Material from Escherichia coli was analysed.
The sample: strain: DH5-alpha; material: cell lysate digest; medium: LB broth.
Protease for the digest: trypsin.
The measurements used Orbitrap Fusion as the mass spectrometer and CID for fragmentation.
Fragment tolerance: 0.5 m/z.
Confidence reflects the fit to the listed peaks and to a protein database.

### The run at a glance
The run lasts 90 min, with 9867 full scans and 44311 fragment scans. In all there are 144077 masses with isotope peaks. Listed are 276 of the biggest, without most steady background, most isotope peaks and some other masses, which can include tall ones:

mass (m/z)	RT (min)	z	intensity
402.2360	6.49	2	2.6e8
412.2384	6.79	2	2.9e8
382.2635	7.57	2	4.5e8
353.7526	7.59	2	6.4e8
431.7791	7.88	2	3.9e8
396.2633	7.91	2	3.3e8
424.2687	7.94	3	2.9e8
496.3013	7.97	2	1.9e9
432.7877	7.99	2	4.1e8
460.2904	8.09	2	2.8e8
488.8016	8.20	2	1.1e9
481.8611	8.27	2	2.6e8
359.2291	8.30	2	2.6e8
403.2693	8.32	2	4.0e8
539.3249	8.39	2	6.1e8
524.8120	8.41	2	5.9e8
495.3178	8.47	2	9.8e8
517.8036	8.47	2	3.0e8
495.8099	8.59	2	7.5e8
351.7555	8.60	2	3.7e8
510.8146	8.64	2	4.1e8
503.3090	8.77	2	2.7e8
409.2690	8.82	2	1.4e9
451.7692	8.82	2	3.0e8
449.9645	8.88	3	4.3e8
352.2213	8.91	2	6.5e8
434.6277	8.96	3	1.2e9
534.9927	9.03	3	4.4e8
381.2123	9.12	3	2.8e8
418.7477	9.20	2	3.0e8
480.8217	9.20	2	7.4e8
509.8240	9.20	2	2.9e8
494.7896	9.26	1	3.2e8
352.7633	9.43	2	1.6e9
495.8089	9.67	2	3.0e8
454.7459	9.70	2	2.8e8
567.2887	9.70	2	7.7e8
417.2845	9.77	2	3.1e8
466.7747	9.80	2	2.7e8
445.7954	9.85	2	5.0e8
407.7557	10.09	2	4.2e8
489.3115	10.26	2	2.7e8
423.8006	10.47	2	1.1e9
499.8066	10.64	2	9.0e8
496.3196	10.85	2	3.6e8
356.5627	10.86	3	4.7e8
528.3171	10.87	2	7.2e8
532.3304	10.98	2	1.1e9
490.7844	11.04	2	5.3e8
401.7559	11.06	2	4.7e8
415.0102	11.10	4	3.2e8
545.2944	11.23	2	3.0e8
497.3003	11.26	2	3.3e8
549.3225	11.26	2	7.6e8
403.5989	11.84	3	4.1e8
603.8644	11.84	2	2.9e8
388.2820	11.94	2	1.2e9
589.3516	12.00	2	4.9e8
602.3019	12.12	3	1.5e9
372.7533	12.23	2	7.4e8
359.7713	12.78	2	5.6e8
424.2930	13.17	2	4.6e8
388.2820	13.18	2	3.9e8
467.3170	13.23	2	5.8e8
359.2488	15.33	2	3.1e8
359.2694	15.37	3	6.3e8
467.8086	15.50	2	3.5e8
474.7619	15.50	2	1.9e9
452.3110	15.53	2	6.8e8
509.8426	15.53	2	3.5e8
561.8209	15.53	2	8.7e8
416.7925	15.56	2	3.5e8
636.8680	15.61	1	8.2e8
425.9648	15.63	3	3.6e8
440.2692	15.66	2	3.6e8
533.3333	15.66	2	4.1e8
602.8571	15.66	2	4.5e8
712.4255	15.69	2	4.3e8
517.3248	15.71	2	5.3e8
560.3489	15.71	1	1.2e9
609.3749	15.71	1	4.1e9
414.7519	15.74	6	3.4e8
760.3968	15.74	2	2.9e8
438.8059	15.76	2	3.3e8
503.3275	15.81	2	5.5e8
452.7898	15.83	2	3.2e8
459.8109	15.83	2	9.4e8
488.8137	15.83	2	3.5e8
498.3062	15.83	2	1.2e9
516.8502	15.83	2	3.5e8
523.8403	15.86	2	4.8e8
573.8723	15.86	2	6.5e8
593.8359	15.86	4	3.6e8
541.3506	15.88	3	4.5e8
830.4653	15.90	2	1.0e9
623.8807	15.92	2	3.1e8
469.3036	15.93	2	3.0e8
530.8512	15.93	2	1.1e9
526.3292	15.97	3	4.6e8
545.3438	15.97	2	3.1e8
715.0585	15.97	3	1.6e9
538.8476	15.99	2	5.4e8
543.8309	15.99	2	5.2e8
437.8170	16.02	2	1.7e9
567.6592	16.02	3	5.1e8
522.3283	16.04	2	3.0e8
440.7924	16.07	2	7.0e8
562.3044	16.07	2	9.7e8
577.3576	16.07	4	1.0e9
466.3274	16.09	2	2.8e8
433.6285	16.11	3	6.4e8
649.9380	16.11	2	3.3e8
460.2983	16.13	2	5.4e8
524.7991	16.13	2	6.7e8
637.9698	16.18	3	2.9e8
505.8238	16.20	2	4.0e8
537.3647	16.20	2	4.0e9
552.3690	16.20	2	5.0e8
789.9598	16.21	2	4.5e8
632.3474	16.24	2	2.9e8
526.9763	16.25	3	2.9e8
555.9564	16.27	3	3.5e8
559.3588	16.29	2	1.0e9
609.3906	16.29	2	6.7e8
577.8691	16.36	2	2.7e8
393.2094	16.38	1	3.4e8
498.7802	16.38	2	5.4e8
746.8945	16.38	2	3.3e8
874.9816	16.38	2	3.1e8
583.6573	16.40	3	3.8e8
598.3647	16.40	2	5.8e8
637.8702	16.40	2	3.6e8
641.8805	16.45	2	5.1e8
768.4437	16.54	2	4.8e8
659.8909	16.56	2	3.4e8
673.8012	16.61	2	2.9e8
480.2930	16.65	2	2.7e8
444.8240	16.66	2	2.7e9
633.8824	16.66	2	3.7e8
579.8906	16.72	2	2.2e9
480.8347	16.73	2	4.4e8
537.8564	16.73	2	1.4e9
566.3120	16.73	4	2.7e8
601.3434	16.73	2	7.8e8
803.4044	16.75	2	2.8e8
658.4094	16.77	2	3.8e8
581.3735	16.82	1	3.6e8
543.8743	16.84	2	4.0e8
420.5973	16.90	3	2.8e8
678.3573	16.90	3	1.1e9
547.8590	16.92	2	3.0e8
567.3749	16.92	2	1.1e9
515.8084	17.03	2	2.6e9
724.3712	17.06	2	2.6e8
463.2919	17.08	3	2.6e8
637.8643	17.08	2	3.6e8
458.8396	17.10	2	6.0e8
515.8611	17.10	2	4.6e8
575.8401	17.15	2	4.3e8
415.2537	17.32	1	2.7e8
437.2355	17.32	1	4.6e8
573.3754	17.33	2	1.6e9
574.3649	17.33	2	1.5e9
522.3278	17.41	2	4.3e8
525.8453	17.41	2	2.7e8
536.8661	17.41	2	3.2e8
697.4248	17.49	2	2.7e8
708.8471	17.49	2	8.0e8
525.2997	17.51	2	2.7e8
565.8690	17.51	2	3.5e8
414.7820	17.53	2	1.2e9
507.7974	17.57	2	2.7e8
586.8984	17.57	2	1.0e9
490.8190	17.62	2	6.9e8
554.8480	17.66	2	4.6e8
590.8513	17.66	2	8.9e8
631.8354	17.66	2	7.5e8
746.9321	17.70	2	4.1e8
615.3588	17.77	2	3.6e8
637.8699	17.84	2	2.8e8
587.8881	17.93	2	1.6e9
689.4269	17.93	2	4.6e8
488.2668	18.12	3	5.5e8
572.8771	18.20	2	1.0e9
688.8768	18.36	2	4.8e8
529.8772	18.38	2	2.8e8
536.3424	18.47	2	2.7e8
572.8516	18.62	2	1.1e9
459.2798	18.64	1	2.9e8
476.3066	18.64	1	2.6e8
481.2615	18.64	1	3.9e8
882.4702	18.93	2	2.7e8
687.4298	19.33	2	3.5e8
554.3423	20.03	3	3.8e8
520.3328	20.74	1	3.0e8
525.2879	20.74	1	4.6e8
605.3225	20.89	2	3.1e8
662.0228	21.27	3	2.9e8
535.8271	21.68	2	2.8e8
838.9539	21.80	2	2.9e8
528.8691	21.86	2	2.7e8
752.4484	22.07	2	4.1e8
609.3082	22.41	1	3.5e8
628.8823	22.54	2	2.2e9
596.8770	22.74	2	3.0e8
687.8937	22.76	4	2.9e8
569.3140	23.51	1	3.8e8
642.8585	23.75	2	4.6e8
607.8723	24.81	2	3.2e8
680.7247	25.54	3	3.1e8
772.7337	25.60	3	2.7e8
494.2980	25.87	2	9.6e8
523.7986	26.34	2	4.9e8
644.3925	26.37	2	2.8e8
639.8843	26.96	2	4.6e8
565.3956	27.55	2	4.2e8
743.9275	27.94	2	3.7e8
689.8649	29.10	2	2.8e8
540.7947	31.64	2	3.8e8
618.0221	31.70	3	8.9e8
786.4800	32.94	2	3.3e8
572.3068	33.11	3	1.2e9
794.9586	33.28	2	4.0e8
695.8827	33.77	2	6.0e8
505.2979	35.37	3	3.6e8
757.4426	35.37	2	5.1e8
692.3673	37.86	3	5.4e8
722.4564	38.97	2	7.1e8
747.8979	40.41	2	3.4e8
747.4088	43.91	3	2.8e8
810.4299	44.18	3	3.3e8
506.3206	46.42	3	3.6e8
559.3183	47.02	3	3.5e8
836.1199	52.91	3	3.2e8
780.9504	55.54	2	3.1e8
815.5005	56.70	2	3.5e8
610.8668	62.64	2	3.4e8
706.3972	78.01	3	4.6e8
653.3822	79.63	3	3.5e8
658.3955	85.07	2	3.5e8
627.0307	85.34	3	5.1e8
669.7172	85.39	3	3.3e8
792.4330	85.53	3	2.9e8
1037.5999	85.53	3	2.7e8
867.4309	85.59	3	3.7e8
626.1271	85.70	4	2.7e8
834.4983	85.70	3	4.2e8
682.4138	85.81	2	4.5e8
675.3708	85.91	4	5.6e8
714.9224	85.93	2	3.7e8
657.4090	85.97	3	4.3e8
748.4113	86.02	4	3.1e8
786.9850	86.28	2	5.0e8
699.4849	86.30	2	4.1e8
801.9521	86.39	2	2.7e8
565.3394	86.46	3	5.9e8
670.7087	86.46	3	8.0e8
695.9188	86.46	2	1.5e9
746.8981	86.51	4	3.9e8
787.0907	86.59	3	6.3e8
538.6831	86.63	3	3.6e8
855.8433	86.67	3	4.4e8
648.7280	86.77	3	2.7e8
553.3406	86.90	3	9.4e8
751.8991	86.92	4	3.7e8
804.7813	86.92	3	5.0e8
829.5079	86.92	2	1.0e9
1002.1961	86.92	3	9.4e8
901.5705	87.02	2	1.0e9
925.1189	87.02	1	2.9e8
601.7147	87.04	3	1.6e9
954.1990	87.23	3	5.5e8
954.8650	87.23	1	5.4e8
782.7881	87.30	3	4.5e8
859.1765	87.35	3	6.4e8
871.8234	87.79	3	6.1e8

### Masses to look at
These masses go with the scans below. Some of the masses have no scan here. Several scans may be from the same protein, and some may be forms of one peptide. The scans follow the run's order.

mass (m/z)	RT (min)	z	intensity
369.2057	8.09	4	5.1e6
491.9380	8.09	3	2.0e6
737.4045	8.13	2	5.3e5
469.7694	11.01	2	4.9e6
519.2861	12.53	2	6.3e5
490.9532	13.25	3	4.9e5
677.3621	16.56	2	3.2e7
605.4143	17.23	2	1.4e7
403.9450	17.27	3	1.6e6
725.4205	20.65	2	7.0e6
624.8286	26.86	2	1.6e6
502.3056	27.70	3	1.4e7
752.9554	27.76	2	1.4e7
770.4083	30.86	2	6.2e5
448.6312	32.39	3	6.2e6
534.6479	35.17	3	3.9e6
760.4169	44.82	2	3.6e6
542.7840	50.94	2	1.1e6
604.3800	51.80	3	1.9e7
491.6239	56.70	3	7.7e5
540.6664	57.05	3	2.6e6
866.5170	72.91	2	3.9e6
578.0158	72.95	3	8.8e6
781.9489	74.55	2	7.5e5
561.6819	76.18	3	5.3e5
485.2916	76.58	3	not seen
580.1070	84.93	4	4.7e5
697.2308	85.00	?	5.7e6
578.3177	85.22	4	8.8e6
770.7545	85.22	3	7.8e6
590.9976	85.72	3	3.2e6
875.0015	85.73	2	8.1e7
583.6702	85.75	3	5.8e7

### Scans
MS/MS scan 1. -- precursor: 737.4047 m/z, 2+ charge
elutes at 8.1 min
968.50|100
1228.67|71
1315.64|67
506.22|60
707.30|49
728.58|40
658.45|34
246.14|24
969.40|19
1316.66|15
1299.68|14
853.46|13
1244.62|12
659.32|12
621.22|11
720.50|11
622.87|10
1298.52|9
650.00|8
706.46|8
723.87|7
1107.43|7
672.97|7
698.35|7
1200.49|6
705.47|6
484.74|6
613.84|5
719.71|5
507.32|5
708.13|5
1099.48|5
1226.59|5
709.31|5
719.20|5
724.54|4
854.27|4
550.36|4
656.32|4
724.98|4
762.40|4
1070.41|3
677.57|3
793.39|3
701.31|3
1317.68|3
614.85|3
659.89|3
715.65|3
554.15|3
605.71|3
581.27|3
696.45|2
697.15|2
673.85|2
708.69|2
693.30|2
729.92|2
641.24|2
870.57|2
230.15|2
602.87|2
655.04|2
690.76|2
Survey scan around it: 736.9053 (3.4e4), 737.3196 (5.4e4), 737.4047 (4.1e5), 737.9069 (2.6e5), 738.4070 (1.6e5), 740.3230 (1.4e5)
Shortlist: {"[+229.1629]-HK[+229.1629]EDMEAR": "firm"}
Assigned peaks:
246.14: y2
506.22: y4
507.32: y4 M+1
621.22: y5
696.45: a2
706.46: b2-18
707.30: b2-17
708.13: b2-17 M+1
724.54: b2
728.58: precursor-18^2+
853.46: b3
854.27: b3 M+1
968.50: b4
969.40: b4 M+1
1099.48: b5
1228.67: b6
1299.68: b7

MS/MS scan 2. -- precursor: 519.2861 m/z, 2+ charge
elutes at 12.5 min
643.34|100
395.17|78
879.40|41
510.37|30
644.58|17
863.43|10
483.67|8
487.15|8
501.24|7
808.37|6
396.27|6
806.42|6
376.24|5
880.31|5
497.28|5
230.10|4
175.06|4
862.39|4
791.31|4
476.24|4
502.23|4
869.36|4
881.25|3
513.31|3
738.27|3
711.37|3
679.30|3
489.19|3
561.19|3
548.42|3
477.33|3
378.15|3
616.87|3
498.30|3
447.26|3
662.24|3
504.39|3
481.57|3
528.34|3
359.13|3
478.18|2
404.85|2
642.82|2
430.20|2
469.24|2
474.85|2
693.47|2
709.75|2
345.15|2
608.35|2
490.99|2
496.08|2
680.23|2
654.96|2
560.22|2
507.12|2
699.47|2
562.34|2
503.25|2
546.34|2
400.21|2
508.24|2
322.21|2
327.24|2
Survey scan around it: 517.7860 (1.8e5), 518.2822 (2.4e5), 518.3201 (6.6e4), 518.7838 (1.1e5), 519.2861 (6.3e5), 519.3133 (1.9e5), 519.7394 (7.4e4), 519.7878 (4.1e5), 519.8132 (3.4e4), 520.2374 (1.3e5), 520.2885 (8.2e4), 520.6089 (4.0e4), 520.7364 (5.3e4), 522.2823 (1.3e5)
Shortlist: {"[+229.1629]-GLQDYGR": "firm"}
Assigned peaks:
175.06: y1
378.15: y3-17
395.17: y3
396.27: y3 M+1
400.21: b2
528.34: b3
643.34: b4
806.42: b5
863.43: b6

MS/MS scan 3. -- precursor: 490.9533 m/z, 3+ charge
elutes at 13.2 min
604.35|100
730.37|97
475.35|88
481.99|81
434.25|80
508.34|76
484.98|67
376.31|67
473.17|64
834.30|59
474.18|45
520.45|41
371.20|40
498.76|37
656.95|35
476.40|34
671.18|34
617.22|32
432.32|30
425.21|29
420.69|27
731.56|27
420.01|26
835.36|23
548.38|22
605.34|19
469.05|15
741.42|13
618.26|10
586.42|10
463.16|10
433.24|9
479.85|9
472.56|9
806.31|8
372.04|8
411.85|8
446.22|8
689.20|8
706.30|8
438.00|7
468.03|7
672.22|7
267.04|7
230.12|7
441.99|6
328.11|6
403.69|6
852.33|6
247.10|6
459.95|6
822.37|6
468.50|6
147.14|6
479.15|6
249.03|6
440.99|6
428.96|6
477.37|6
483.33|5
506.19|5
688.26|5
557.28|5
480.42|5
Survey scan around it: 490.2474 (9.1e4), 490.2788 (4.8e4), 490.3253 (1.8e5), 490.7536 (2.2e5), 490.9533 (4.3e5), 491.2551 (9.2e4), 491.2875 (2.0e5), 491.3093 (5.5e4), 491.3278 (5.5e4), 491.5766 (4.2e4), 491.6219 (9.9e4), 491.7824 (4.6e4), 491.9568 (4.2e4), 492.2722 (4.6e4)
Shortlist: {"[+229.1629]-SDGQLHEVK[+229.1629]": "firm"}
Assigned peaks:
371.20: y4^2+
376.31: y1
425.21: b6-18^2+
432.32: b2
433.24: b2 M+1
434.25: b6^2+
475.35: y2
476.40: y2 M+1
484.98: precursor-18^3+
498.76: b7^2+
520.45: y7^2+
548.38: b8^2+
586.42: y3-18
604.35: y3
605.34: y3 M+1
617.22: b4
618.26: b4 M+1
730.37: b5
731.56: b5 M+1
741.42: y4

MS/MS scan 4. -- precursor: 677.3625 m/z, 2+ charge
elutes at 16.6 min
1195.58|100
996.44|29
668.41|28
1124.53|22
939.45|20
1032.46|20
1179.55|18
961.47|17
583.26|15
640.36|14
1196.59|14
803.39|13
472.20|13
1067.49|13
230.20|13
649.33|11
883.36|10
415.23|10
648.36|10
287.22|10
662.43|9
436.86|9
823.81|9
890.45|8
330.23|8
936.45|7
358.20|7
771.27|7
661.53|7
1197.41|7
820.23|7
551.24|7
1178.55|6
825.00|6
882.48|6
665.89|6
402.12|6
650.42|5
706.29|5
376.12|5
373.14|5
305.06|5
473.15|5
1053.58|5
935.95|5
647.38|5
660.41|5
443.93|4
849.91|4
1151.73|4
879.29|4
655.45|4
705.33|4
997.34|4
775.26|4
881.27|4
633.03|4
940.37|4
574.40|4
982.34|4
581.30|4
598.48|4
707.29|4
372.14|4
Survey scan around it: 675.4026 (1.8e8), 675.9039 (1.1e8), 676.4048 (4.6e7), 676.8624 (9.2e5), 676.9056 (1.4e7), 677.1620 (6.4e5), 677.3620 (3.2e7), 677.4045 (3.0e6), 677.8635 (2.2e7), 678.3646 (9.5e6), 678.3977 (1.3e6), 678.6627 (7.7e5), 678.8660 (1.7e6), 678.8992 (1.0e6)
Shortlist: {"[+229.1629]-GAGPAGYSAAFR": "firm"}
Assigned peaks:
287.22: b1
305.06: y2-17
330.23: a2
358.20: b2
376.12: y3-17
415.23: b3
551.24: y5
583.26: b5
640.36: b6
668.41: precursor-18^2+
771.27: y7
803.39: b7
890.45: b8
939.45: y9
940.37: y9 M+1
961.47: b9
996.44: y10
997.34: y10 M+1
1032.46: b10
1067.49: y11
1179.55: b11

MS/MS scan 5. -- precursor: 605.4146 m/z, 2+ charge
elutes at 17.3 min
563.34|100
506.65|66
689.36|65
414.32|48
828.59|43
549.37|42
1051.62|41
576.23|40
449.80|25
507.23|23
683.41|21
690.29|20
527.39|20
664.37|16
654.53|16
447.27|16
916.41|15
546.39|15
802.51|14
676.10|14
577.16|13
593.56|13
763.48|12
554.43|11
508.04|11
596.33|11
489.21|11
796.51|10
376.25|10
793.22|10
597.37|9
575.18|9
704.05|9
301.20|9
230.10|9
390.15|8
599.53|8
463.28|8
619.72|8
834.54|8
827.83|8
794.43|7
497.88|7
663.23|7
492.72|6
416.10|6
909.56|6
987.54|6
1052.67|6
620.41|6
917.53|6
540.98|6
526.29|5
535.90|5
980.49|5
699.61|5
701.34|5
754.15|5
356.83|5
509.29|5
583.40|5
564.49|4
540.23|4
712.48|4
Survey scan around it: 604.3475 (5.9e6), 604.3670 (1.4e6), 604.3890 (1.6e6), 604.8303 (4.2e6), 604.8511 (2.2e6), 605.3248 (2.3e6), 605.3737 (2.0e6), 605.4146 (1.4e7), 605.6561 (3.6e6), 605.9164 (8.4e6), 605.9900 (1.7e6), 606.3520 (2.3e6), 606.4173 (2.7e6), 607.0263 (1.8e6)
Shortlist: {"[+229.1629]-ALLHVAK[+229.1629]": "firm"}
Assigned peaks:
301.20: b1
376.25: y1
414.32: b2
447.27: y2
527.39: b3
546.39: y3
596.33: precursor-18^2+
664.37: b4
683.41: y4
763.48: b5
796.51: y5
834.54: b6
909.56: y6

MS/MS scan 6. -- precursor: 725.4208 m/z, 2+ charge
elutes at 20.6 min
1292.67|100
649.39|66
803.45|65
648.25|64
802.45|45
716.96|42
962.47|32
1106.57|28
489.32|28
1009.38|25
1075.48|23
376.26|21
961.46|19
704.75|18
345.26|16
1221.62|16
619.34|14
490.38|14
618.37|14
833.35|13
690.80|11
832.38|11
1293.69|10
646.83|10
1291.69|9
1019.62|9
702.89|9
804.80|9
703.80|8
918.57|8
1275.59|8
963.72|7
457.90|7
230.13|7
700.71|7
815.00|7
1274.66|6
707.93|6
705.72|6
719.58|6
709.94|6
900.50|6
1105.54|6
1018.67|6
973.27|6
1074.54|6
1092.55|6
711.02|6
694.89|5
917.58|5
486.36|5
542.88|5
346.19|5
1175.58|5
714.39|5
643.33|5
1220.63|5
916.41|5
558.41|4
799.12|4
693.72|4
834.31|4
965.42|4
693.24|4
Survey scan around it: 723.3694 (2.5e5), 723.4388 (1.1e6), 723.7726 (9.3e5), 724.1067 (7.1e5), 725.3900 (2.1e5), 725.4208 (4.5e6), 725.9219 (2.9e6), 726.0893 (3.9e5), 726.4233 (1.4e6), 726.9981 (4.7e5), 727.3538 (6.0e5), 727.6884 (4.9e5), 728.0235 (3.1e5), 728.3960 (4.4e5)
Shortlist: {"[+229.1629]-DSTDALELK[+229.1629]": "firm"}
Assigned peaks:
345.26: b1
376.26: y1
489.32: y2
618.37: y3
648.25: b4
714.39: y4-17
802.45: y5
832.38: b6
900.50: y6-17
917.58: y6
961.46: b7
1018.67: y7
1074.54: b8
1105.54: y8

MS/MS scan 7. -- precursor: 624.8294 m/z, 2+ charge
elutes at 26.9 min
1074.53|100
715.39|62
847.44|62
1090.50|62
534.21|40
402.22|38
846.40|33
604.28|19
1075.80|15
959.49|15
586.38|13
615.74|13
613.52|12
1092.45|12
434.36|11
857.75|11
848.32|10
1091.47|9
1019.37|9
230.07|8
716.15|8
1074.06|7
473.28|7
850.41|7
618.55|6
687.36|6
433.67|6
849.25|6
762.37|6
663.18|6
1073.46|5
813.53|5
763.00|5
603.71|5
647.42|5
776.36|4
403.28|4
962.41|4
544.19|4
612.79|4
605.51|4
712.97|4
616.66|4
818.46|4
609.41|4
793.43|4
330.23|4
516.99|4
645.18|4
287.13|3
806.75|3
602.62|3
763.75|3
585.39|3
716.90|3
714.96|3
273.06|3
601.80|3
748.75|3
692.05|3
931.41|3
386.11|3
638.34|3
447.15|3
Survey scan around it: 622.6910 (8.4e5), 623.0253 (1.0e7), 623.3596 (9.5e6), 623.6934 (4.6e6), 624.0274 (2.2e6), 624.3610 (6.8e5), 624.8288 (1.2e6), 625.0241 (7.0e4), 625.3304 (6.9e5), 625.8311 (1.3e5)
Shortlist: {"[+229.1629]-GDALEMLDR": "firm"}
Assigned peaks:
273.06: y2-17
287.13: b1
386.11: y3-17
402.22: b2
403.28: y3
473.28: b3
534.21: y4
586.38: b4
615.74: precursor-18^2+
687.36: a5
715.39: b5
776.36: y6
818.46: a6
846.40: b6
847.44: y7
848.32: y7 M+1
959.49: b7
962.41: y8
1074.53: b8

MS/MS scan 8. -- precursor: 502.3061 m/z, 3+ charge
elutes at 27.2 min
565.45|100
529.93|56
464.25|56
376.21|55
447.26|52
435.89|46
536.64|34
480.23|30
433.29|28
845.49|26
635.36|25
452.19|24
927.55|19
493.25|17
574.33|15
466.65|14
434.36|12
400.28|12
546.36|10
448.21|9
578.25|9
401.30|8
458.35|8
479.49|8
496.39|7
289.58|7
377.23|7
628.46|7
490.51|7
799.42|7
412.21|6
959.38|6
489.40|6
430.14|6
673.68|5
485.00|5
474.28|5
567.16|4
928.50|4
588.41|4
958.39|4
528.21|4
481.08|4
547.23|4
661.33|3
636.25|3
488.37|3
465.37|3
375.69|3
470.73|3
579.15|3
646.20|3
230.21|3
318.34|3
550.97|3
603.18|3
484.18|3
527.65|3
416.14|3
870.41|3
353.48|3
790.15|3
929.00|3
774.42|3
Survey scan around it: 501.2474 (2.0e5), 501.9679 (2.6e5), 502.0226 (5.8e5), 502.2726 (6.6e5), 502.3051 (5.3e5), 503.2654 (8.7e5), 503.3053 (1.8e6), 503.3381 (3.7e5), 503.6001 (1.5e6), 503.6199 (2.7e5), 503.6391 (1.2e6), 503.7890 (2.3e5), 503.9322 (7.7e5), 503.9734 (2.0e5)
Shortlist: {"[+229.1629]-QLTGGLAGMAK[+229.1629]": "firm"}
Assigned peaks:
376.21: y1
377.23: y1 M+1
400.28: b6^2+
435.89: b7^2+
447.26: y2
448.21: y2 M+1
464.25: b8^2+
529.93: b9^2+
565.45: b10^2+
574.33: y10^2+
578.25: y3
579.15: y3 M+1
635.36: y4
636.25: y4 M+1
799.42: b6
870.41: b7
927.55: b8
928.50: b8 M+1

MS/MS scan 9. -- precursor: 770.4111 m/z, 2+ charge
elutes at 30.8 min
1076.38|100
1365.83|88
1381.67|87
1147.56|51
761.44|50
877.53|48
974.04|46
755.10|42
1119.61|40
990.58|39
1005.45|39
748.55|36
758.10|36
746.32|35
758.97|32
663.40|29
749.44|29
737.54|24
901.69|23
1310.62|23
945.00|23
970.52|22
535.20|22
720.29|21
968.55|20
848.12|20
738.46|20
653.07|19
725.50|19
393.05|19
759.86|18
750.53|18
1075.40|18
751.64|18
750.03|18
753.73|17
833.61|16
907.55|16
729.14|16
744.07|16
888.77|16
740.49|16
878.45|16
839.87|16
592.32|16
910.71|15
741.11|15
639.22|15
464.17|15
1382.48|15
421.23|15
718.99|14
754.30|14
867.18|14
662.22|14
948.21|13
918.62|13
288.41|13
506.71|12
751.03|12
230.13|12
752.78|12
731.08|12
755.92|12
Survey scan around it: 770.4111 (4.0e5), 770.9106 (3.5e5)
Shortlist: {"[+229.1629]-YAAGATLIEMDR": "firm"}
Assigned peaks:
393.05: b1
421.23: y3
464.17: b2
535.20: b3
592.32: b4
663.40: b5 or y5
746.32: b6-18
761.44: precursor-18^2+
877.53: y7 or b7
990.58: b8
1005.45: y9
1076.38: y10
1119.61: b9
1147.56: y11
1365.83: b11

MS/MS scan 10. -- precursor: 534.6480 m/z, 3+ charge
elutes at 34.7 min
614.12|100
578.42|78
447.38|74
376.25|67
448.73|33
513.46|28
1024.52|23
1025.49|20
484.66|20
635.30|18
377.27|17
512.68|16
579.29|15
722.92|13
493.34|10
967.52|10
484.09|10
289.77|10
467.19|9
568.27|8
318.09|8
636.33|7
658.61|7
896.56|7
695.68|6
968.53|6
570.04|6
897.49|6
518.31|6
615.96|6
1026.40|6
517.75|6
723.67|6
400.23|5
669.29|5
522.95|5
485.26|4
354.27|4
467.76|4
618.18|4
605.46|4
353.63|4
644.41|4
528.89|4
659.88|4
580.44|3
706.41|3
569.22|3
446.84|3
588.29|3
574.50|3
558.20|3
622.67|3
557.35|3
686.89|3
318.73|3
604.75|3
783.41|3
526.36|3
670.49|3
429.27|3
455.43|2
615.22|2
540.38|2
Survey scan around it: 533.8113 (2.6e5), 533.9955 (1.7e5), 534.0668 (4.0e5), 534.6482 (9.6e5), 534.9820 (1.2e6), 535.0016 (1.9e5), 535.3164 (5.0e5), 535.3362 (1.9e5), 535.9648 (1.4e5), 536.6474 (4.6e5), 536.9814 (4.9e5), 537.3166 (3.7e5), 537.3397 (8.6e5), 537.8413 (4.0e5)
Compared with scan 8, the neutral mass is about 97.03 Da heavier. Recurring here: scan 8's y1, y2, y4 and y10^2+. Shifted by that mass, divided by the ion's charge: that scan's b6 to 896.56 (b9 here), b6^2+ to 448.73 (b9^2+ here), b7 to 967.52 (b10 here), b7^2+ to 484.66 (b10^2+ here), b8 to 1024.52 (b11 here).
Shortlist: {"VINQLTGGLAGMAK[+229.1629]": "firm"}
Assigned peaks:
289.77: y3^2+
376.25: y1
377.27: y1 M+1
429.27: y2-18
447.38: y2
448.73: b9^2+
467.19: y8^2+
484.66: b10^2+
512.68: b11^2+
517.75: y9^2+
568.27: b5
569.22: b5 M+1
574.50: y10^2+
578.42: y3 or b12^2+
614.12: b13^2+
635.30: y4
636.33: y4 M+1
669.29: b6
706.41: y5
783.41: b8
896.56: b9
967.52: b10
968.53: b10 M+1
1024.52: b11

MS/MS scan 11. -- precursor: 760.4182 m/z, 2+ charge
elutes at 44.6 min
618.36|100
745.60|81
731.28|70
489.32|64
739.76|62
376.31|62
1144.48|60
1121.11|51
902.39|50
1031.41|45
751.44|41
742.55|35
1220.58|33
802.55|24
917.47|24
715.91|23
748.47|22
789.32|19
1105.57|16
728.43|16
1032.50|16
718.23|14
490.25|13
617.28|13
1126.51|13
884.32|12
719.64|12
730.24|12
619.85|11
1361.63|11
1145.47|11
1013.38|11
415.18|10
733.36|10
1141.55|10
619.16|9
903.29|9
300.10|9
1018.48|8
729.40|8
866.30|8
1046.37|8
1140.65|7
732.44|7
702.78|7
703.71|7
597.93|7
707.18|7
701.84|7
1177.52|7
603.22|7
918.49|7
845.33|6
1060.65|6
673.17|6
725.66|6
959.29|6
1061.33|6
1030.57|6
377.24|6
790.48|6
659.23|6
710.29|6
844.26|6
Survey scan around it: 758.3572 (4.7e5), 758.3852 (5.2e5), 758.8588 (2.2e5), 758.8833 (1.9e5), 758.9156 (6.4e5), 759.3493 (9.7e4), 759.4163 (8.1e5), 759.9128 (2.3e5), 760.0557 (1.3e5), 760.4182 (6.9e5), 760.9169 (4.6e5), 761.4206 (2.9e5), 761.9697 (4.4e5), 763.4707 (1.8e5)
Against scan 6, this peptide measures about 69.99 Da heavier. The peaks in common include that scan's y1, y2, y3, y5, y6, y7 and y8. Shifted by that mass: scan 6's b1 to 415.18 (b3 here), b4 to 718.23 (b6 here), b6 to 902.39 (b8 here), b7 to 1031.41 (b9 here), b8 to 1144.48 (b10 here).
Shortlist: {"IWDSTDALELK[+229.1629]": "firm"}
Assigned peaks:
300.10: b2
376.31: y1
377.24: y1 M+1
415.18: b3
489.32: y2
490.25: y2 M+1
603.22: b5
618.36: y3
619.16: y3 M+1
718.23: b6
731.28: y4
732.44: y4 M+1
751.44: precursor-18^2+
789.32: b7
790.48: b7 M+1
802.55: y5
884.32: b8-18
902.39: b8
903.29: b8 M+1
917.47: y6
918.49: y6 M+1
1013.38: b9-18
1018.48: y7
1031.41: b9
1032.50: b9 M+1
1105.57: y8
1126.51: b10-18
1144.48: b10
1145.47: b10 M+1
1220.58: y9

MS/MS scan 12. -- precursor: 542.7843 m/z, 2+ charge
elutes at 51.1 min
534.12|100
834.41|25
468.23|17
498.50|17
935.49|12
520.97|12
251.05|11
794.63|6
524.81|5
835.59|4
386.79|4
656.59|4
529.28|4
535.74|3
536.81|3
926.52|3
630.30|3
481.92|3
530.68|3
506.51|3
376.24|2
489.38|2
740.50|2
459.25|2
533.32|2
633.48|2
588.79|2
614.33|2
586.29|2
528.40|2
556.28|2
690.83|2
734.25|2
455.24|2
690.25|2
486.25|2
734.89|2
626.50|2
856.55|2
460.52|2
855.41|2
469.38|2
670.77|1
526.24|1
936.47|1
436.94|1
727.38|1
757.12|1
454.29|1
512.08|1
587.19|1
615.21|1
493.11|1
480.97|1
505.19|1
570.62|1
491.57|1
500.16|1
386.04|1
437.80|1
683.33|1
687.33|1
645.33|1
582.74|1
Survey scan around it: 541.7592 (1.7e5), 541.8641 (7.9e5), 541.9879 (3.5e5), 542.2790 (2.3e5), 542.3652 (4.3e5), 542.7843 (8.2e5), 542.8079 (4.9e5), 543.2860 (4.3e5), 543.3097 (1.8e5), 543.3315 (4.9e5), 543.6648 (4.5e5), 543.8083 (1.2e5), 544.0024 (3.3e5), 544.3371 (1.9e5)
Shortlist: unknown

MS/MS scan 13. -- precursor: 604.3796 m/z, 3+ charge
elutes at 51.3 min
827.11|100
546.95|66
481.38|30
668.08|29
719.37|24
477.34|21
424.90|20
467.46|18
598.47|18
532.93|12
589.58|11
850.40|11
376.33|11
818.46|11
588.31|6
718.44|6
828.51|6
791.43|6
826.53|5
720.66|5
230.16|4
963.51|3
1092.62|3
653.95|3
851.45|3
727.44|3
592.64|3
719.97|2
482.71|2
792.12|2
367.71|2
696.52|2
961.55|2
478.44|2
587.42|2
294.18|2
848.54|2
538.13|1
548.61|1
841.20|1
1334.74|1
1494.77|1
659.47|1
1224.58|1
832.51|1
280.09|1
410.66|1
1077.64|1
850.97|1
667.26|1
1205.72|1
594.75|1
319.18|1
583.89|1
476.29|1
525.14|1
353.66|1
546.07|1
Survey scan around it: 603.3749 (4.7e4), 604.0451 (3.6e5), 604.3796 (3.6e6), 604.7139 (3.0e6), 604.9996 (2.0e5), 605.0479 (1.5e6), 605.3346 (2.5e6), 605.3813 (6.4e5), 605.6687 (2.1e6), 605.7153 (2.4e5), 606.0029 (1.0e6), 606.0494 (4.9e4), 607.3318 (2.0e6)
Shortlist: {"[+229.1629]-K[+229.1629]FNLMLETK[+229.1629]": "firm"}
Assigned peaks:
367.71: b2^2+
376.33: y1
424.90: b3^2+
477.34: y2
478.44: y2 M+1
481.38: b4^2+
482.71: y6^2+
546.95: b5^2+
587.42: b1
588.31: y3-18
598.47: precursor-18^3+
668.08: b7^2+
718.44: b8^2+
719.37: y4
848.54: b3
850.40: y5
961.55: b4
963.51: y6
1092.62: b5
1205.72: b6
1334.74: b7

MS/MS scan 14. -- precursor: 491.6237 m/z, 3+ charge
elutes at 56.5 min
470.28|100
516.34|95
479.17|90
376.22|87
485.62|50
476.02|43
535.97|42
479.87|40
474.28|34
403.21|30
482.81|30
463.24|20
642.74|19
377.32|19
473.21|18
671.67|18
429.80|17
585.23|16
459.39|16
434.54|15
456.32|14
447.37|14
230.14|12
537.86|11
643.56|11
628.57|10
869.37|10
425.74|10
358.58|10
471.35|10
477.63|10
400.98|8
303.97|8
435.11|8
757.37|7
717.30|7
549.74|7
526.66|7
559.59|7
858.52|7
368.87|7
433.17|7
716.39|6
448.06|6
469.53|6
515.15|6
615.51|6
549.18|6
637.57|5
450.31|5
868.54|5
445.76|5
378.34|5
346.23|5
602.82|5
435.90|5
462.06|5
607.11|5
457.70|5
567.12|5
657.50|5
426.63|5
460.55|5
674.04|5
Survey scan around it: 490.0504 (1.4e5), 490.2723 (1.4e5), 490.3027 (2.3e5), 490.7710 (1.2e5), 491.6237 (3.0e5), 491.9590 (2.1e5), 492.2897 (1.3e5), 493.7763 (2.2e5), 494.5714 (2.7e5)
Shortlist: {"[+229.1629]-DLGLETVIVER": "firm"}
Assigned peaks:
358.58: y6^2+
403.21: y3
429.80: b6^2+
470.28: b7-18^2+
479.17: b7^2+
485.62: precursor-18^3+
516.34: y4
535.97: b8^2+
585.23: b9^2+
615.51: y5
628.57: b4
716.39: y6
757.37: b5
858.52: b6

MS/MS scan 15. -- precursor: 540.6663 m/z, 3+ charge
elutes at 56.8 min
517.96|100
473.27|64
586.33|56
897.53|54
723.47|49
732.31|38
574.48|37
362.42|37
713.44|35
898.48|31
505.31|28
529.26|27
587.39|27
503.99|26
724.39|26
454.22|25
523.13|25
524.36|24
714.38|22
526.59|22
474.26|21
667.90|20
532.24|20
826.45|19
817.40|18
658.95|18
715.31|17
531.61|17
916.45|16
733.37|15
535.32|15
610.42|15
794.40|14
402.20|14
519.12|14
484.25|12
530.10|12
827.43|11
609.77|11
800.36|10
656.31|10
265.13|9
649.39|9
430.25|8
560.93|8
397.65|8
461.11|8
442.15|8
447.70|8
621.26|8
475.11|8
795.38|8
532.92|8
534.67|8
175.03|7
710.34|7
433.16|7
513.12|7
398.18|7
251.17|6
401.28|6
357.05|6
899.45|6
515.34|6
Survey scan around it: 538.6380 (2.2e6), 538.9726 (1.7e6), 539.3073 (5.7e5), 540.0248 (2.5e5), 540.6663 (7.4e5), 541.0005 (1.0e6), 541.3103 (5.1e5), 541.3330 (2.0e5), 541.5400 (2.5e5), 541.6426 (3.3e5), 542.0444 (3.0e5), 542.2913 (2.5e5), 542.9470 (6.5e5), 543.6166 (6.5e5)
Shortlist: {"[+229.1629]-EALIGLAHIAVQR": "firm"}
Assigned peaks:
175.03: y1
362.42: y6^2+
397.65: y7^2+ or y11^3+
402.20: y3
430.25: b2
454.22: y8^2+
473.27: y4
474.26: y4 M+1
515.34: a3
517.96: b8^2+
534.67: precursor-18^3+
574.48: b9^2+
586.33: y5
587.39: y5 M+1
609.77: b10^2+
656.31: b4
713.44: b5
723.47: y6 or b12^2+
794.40: y7
795.38: y7 M+1
826.45: b6
827.43: b6 M+1
897.53: b7
898.48: b7 M+1

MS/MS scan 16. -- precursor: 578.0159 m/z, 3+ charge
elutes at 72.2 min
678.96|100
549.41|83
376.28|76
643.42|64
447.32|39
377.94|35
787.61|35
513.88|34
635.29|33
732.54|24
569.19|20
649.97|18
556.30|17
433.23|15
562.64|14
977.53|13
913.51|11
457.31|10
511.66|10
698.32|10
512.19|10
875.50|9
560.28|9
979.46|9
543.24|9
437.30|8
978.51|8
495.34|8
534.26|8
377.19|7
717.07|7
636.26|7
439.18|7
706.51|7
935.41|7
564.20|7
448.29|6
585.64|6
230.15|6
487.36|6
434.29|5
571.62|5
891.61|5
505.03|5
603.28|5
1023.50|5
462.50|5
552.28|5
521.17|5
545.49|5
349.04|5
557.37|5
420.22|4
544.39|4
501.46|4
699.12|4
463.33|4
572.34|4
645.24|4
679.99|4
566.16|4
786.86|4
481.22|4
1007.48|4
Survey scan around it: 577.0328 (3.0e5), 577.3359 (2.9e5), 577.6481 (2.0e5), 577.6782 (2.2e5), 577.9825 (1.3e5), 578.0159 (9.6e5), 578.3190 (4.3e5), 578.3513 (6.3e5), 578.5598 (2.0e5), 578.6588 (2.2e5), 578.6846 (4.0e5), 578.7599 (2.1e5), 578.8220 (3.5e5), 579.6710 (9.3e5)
Against scan 10, this peptide measures about 130.10 Da heavier. Shared peaks include that scan's y1, y2, y4 and y5. Shifted by that mass, divided by the ion's charge: that scan's b5 to 698.32 (b4 here), b8 to 913.51 (b7 here), b9^2+ to 513.88 (b8^2+ here), b10^2+ to 549.41 (b9^2+ here), b13^2+ to 678.96 (b12^2+ here).
Shortlist: {"[+229.1629]-INQLTGGLAGMAK[+229.1629]": "firm"}
Assigned peaks:
376.28: y1
377.19: y1 M+1
447.32: y2
457.31: b2
513.88: b8^2+
549.41: b9^2+
560.28: y3-18
635.29: y4
636.26: y4 M+1
643.42: b11^2+
678.96: b12^2+
698.32: b4
706.51: y5
913.51: b7

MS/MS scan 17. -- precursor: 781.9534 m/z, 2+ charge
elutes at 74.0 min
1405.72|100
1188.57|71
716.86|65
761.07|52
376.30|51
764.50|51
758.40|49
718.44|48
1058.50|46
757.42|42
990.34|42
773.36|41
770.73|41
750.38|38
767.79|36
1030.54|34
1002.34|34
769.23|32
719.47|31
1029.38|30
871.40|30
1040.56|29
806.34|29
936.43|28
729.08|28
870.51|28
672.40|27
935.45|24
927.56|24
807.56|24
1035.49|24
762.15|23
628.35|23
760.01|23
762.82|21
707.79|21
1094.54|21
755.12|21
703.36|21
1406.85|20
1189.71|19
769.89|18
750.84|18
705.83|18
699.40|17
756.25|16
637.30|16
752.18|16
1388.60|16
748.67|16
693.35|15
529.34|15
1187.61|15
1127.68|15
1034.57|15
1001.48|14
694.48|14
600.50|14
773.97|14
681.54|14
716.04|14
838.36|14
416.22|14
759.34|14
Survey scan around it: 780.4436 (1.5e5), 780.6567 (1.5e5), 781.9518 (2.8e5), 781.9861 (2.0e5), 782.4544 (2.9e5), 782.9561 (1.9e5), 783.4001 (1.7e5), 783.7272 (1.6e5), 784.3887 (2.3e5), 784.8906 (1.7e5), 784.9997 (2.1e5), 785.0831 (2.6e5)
Shortlist: {"[+229.1629]-GELVELMADK[+229.1629]": "good"}
Assigned peaks:
376.30: y1
416.22: b2
529.34: b3
600.50: a4
628.35: b4
693.35: y4
757.42: b5
773.36: precursor-18^2+
806.34: y5
870.51: b6
935.45: y6
1001.48: b7
1034.57: y7
1187.61: b9

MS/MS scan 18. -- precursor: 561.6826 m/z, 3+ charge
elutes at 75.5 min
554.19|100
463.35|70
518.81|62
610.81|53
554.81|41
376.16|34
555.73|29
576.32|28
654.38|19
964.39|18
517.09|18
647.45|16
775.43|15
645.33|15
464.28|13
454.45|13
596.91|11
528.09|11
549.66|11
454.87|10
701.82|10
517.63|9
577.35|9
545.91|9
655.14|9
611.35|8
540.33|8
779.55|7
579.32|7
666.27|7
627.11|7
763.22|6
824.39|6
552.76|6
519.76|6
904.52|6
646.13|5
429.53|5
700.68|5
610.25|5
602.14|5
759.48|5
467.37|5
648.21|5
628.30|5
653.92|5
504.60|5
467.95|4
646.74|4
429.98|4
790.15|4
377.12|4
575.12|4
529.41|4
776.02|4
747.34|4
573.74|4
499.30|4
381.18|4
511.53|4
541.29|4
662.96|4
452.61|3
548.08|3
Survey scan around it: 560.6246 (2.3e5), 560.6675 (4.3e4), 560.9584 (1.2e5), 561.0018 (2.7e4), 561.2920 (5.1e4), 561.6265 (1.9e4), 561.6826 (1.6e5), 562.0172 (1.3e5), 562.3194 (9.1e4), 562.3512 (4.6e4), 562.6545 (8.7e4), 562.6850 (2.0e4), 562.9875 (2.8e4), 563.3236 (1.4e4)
Shortlist: {"[+229.1629]-VLHSLEQALSK[+229.1629]": "firm"}
Assigned peaks:
376.16: y1
377.12: y1 M+1
454.87: b6^2+
463.35: y2
464.28: y2 M+1
518.81: b7^2+
552.76: y8^2+
554.19: b8^2+
576.32: y3
577.35: y3 M+1
579.32: b3
610.81: b9^2+
645.33: b10-18^2+
647.45: y4
654.38: b10^2+
666.27: b4
775.43: y5
779.55: b5
904.52: y6

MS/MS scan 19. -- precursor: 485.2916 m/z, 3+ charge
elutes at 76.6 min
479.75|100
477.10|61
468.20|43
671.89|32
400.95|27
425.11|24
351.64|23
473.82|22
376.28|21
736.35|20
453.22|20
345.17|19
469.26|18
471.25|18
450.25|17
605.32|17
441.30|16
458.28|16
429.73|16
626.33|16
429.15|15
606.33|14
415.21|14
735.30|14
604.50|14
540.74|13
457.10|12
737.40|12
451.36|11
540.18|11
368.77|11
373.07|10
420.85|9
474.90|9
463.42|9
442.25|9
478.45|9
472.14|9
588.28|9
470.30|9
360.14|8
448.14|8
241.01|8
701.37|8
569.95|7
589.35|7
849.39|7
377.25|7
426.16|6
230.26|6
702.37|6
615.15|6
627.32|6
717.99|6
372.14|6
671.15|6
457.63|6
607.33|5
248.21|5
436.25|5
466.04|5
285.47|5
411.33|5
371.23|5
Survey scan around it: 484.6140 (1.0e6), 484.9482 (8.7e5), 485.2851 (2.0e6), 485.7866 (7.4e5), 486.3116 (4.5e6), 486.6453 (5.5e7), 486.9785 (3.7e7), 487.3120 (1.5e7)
Against scan 13, the neutral mass is about 357.26 Da lighter. The peaks in common include scan 13's y1 and y2. Moved by the same mass: scan 13's b4 to 604.50 (b3 here), b5 to 735.30 (b4 here).
Shortlist: {"[+229.1629]-FNLMLETK[+229.1629]": "firm"}
Assigned peaks:
360.14: y4^2+
376.28: y1
477.10: y2
588.28: y3-18
604.50: b3
701.37: y4-18
735.30: b4

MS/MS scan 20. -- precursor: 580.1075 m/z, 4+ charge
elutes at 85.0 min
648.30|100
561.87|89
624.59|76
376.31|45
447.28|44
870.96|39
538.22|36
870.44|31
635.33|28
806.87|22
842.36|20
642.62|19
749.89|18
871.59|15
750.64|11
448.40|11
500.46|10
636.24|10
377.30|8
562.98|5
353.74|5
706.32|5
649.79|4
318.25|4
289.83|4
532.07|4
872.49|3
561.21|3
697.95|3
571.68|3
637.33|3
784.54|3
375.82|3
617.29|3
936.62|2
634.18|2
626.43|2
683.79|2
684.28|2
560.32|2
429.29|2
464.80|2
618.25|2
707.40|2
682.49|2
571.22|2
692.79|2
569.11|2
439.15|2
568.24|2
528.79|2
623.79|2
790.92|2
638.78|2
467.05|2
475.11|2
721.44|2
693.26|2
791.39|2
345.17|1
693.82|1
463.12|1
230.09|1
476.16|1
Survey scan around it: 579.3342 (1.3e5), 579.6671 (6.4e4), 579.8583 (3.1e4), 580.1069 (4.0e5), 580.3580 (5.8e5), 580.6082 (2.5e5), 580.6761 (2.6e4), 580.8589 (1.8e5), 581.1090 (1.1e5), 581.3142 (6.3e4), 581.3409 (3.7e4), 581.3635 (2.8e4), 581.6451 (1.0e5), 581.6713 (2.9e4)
Against scan 16, this peptide measures about 585.38 Da heavier. Shared peaks include that scan's y1, y2, y4 and y5. Shifted by that mass, divided by the ion's charge: that scan's b8^2+ to 806.87 (b11^2+ here), b9^2+ to 842.36 (b12^2+ here).
Shortlist: {"[+229.1629]-EK[+229.1629]VINQLTGGLAGMAK[+229.1629]": "firm"}
Assigned peaks:
376.31: y1
377.30: y1 M+1
429.29: y2-18
447.28: y2
448.40: y2 M+1
464.80: b4^2+
560.32: y3-18
617.29: y4-18
635.33: y4
636.24: y4 M+1
642.62: b7^2+
706.32: y5
707.40: y5 M+1
749.89: b10^2+
806.87: b11^2+
842.36: b12^2+
870.96: b13^2+

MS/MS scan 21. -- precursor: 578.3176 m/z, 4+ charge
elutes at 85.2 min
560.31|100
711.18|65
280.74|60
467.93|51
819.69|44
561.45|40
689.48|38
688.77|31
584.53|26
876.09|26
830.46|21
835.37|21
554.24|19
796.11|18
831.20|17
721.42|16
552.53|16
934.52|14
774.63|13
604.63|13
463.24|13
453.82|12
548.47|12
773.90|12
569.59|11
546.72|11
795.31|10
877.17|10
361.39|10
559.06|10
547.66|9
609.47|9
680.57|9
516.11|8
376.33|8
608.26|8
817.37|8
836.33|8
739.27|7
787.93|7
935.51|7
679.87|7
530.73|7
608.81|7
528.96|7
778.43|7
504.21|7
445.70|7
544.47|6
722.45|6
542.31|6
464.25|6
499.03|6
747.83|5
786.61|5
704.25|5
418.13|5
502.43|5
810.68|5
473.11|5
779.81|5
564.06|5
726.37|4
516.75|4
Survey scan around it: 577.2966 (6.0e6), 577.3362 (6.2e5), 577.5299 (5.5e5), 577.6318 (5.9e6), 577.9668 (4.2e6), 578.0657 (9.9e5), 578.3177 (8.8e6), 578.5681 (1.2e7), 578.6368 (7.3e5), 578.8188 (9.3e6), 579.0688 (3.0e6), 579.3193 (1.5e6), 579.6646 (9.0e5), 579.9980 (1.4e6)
Shortlist: {"[+229.1629]-YNTLGGVC[+57.0215]LNVGC[+57.0215]IPSK[+229.1629]": "firm"}
Assigned peaks:
280.74: y3^2+
376.33: y1
445.70: y6^2+
463.24: y2
467.93: b7^2+
542.31: y3-18
552.53: y8^2+
560.31: y3
561.45: y3 M+1
608.26: b3
608.81: y9^2+
688.77: y10^2+
711.18: b11^2+
721.42: b4
722.45: b4 M+1
778.43: b5
795.31: y13^2+
817.37: b6-18
819.69: b13^2+
835.37: b6
836.33: b6 M+1
876.09: b14^2+
934.52: b7
935.51: b7 M+1

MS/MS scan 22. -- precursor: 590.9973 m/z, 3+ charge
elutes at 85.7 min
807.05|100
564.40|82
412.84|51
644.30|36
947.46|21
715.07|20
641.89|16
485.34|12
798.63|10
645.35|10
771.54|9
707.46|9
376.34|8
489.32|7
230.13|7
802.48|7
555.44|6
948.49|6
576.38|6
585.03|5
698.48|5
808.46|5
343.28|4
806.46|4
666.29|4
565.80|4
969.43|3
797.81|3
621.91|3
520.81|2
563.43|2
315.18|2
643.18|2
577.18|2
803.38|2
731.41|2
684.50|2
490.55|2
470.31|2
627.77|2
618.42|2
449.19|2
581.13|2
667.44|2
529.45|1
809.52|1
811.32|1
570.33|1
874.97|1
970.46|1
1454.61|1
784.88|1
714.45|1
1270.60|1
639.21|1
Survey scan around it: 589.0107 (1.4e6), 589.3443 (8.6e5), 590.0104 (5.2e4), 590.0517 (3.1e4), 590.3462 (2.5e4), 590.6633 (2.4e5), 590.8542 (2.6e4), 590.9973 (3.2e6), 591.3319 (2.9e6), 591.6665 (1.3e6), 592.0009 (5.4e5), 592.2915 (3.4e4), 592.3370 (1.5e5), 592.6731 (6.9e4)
Relative to scan 11, this peptide measures about 251.15 Da heavier. Recurring here: scan 11's y1, y2 and y5. Moved by the same mass: scan 11's b6 to 969.43.
Shortlist: {"[+229.1629]-IWDSTDALELK[+229.1629] plus a sodium ion in place of a proton (+21.982 Da), site not determined": "good"}
Assigned peaks:
315.18: a1
343.28: b1
376.34: y1
485.34: b6^2+
489.32: y2
555.44: y8-18^2+
564.40: y8^2+
585.03: precursor-18^3+
621.91: y9^2+
641.89: b9^2+
644.30: b3
645.35: b3 M+1
698.48: b10^2+
715.07: y10^2+
802.48: y5
803.38: y5 M+1
969.43: b6
970.46: b6 M+1

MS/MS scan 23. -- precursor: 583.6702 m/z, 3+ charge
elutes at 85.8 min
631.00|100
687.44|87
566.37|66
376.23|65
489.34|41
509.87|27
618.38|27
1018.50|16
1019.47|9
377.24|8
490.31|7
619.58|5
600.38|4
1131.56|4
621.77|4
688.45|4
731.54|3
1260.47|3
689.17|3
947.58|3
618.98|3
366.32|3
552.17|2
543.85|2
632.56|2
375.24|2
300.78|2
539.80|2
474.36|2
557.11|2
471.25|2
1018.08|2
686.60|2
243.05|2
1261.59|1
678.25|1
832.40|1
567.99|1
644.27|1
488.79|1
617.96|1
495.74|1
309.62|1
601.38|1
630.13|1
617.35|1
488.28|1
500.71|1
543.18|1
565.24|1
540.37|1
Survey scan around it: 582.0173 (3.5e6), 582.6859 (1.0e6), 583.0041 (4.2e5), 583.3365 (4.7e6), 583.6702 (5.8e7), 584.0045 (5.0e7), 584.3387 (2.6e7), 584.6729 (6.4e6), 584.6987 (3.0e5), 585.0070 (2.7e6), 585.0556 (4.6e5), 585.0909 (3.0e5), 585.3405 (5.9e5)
Relative to scan 11, the neutral mass is about 229.17 Da heavier. Shared peaks include scan 11's y1, y2 and y3. Moved by the same mass: that scan's b6 to 947.58, b8 to 1131.56, b9 to 1260.47.
Shortlist: {"[+229.1629]-IWDSTDALELK[+229.1629]": "firm"}
Assigned peaks:
376.23: y1
377.24: y1 M+1
489.34: y2
490.31: y2 M+1
509.87: y7^2+ or b7^2+
566.37: b8^2+
600.38: y3-18
601.38: y3-18 M+1
618.38: y3
621.77: b9-18^2+
631.00: b9^2+
687.44: b10^2+
947.58: b6
1018.50: b7 or y7
1131.56: b8
1260.47: b9
1261.59: b9 M+1

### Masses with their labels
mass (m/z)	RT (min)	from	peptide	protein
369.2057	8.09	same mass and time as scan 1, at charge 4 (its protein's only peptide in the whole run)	[+229.1629]-HK[+229.1629]EDMEAR	ydcY (rests on one peptide)
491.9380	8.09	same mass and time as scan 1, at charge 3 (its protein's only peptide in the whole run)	[+229.1629]-HK[+229.1629]EDMEAR	ydcY (rests on one peptide)
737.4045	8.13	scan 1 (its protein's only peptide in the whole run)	[+229.1629]-HK[+229.1629]EDMEAR	ydcY (rests on one peptide)
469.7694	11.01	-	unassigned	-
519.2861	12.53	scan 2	[+229.1629]-GLQDYGR	ispB
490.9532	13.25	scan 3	[+229.1629]-SDGQLHEVK[+229.1629]	yafC
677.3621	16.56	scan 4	[+229.1629]-GAGPAGYSAAFR	lpdA
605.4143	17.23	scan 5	[+229.1629]-ALLHVAK[+229.1629]	lpdA
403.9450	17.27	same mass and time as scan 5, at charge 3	[+229.1629]-ALLHVAK[+229.1629]	lpdA
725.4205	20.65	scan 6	[+229.1629]-DSTDALELK[+229.1629]	lpdA
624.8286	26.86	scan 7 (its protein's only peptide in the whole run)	[+229.1629]-GDALEMLDR	nlpE (rests on one peptide)
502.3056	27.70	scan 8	[+229.1629]-QLTGGLAGMAK[+229.1629]	lpdA
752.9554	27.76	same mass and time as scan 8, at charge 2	[+229.1629]-QLTGGLAGMAK[+229.1629]	lpdA
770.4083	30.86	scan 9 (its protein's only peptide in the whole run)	[+229.1629]-YAAGATLIEMDR	rsmD (rests on one peptide)
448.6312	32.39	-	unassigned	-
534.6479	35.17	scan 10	VINQLTGGLAGMAK[+229.1629]	lpdA
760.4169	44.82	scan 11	IWDSTDALELK[+229.1629]	lpdA
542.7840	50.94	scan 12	unassigned	-
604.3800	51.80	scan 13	[+229.1629]-K[+229.1629]FNLMLETK[+229.1629]	lpdA
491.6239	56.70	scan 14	[+229.1629]-DLGLETVIVER	lpdA
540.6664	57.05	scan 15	[+229.1629]-EALIGLAHIAVQR	ispB
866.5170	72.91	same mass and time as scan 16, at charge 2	[+229.1629]-INQLTGGLAGMAK[+229.1629]	lpdA
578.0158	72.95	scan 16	[+229.1629]-INQLTGGLAGMAK[+229.1629]	lpdA
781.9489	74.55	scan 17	[+229.1629]-GELVELMADK[+229.1629]	yafC
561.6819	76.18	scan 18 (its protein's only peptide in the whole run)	[+229.1629]-VLHSLEQALSK[+229.1629]	rng (rests on one peptide)
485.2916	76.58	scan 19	[+229.1629]-FNLMLETK[+229.1629]	lpdA
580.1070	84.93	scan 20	[+229.1629]-EK[+229.1629]VINQLTGGLAGMAK[+229.1629]	lpdA
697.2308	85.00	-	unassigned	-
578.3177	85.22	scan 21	[+229.1629]-YNTLGGVC[+57.0215]LNVGC[+57.0215]IPSK[+229.1629]	lpdA
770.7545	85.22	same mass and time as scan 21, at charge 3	[+229.1629]-YNTLGGVC[+57.0215]LNVGC[+57.0215]IPSK[+229.1629]	lpdA
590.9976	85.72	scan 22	[+229.1629]-IWDSTDALELK[+229.1629], carrying a sodium ion in place of a proton (+21.982 Da) at an undetermined site	lpdA
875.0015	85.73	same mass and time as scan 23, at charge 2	[+229.1629]-IWDSTDALELK[+229.1629]	lpdA
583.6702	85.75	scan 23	[+229.1629]-IWDSTDALELK[+229.1629]	lpdA

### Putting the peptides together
- Scans 2 and 15: 2 peptides of Octaprenyl diphosphate synthase (ispB, P0AD57). These scans cover residues 195-201 and 309-321 of its 323 residues.
- Scans 3 and 17: 2 peptides of Uncharacterized HTH-type transcriptional regulator YafC (yafC, P30864). These scans cover residues 207-215 and 251-260 of its 304 residues.
- Scans 4, 5, 6, 8, 10, 11, 13, 14, 16, 19, 20, 21, 22 and 23: 12 peptides of Dihydrolipoyl dehydrogenase (lpdA, P0A9P2). These scans cover residues 13-24, 27-61, 91-106, 162-172 and 229-237 of its 474 residues.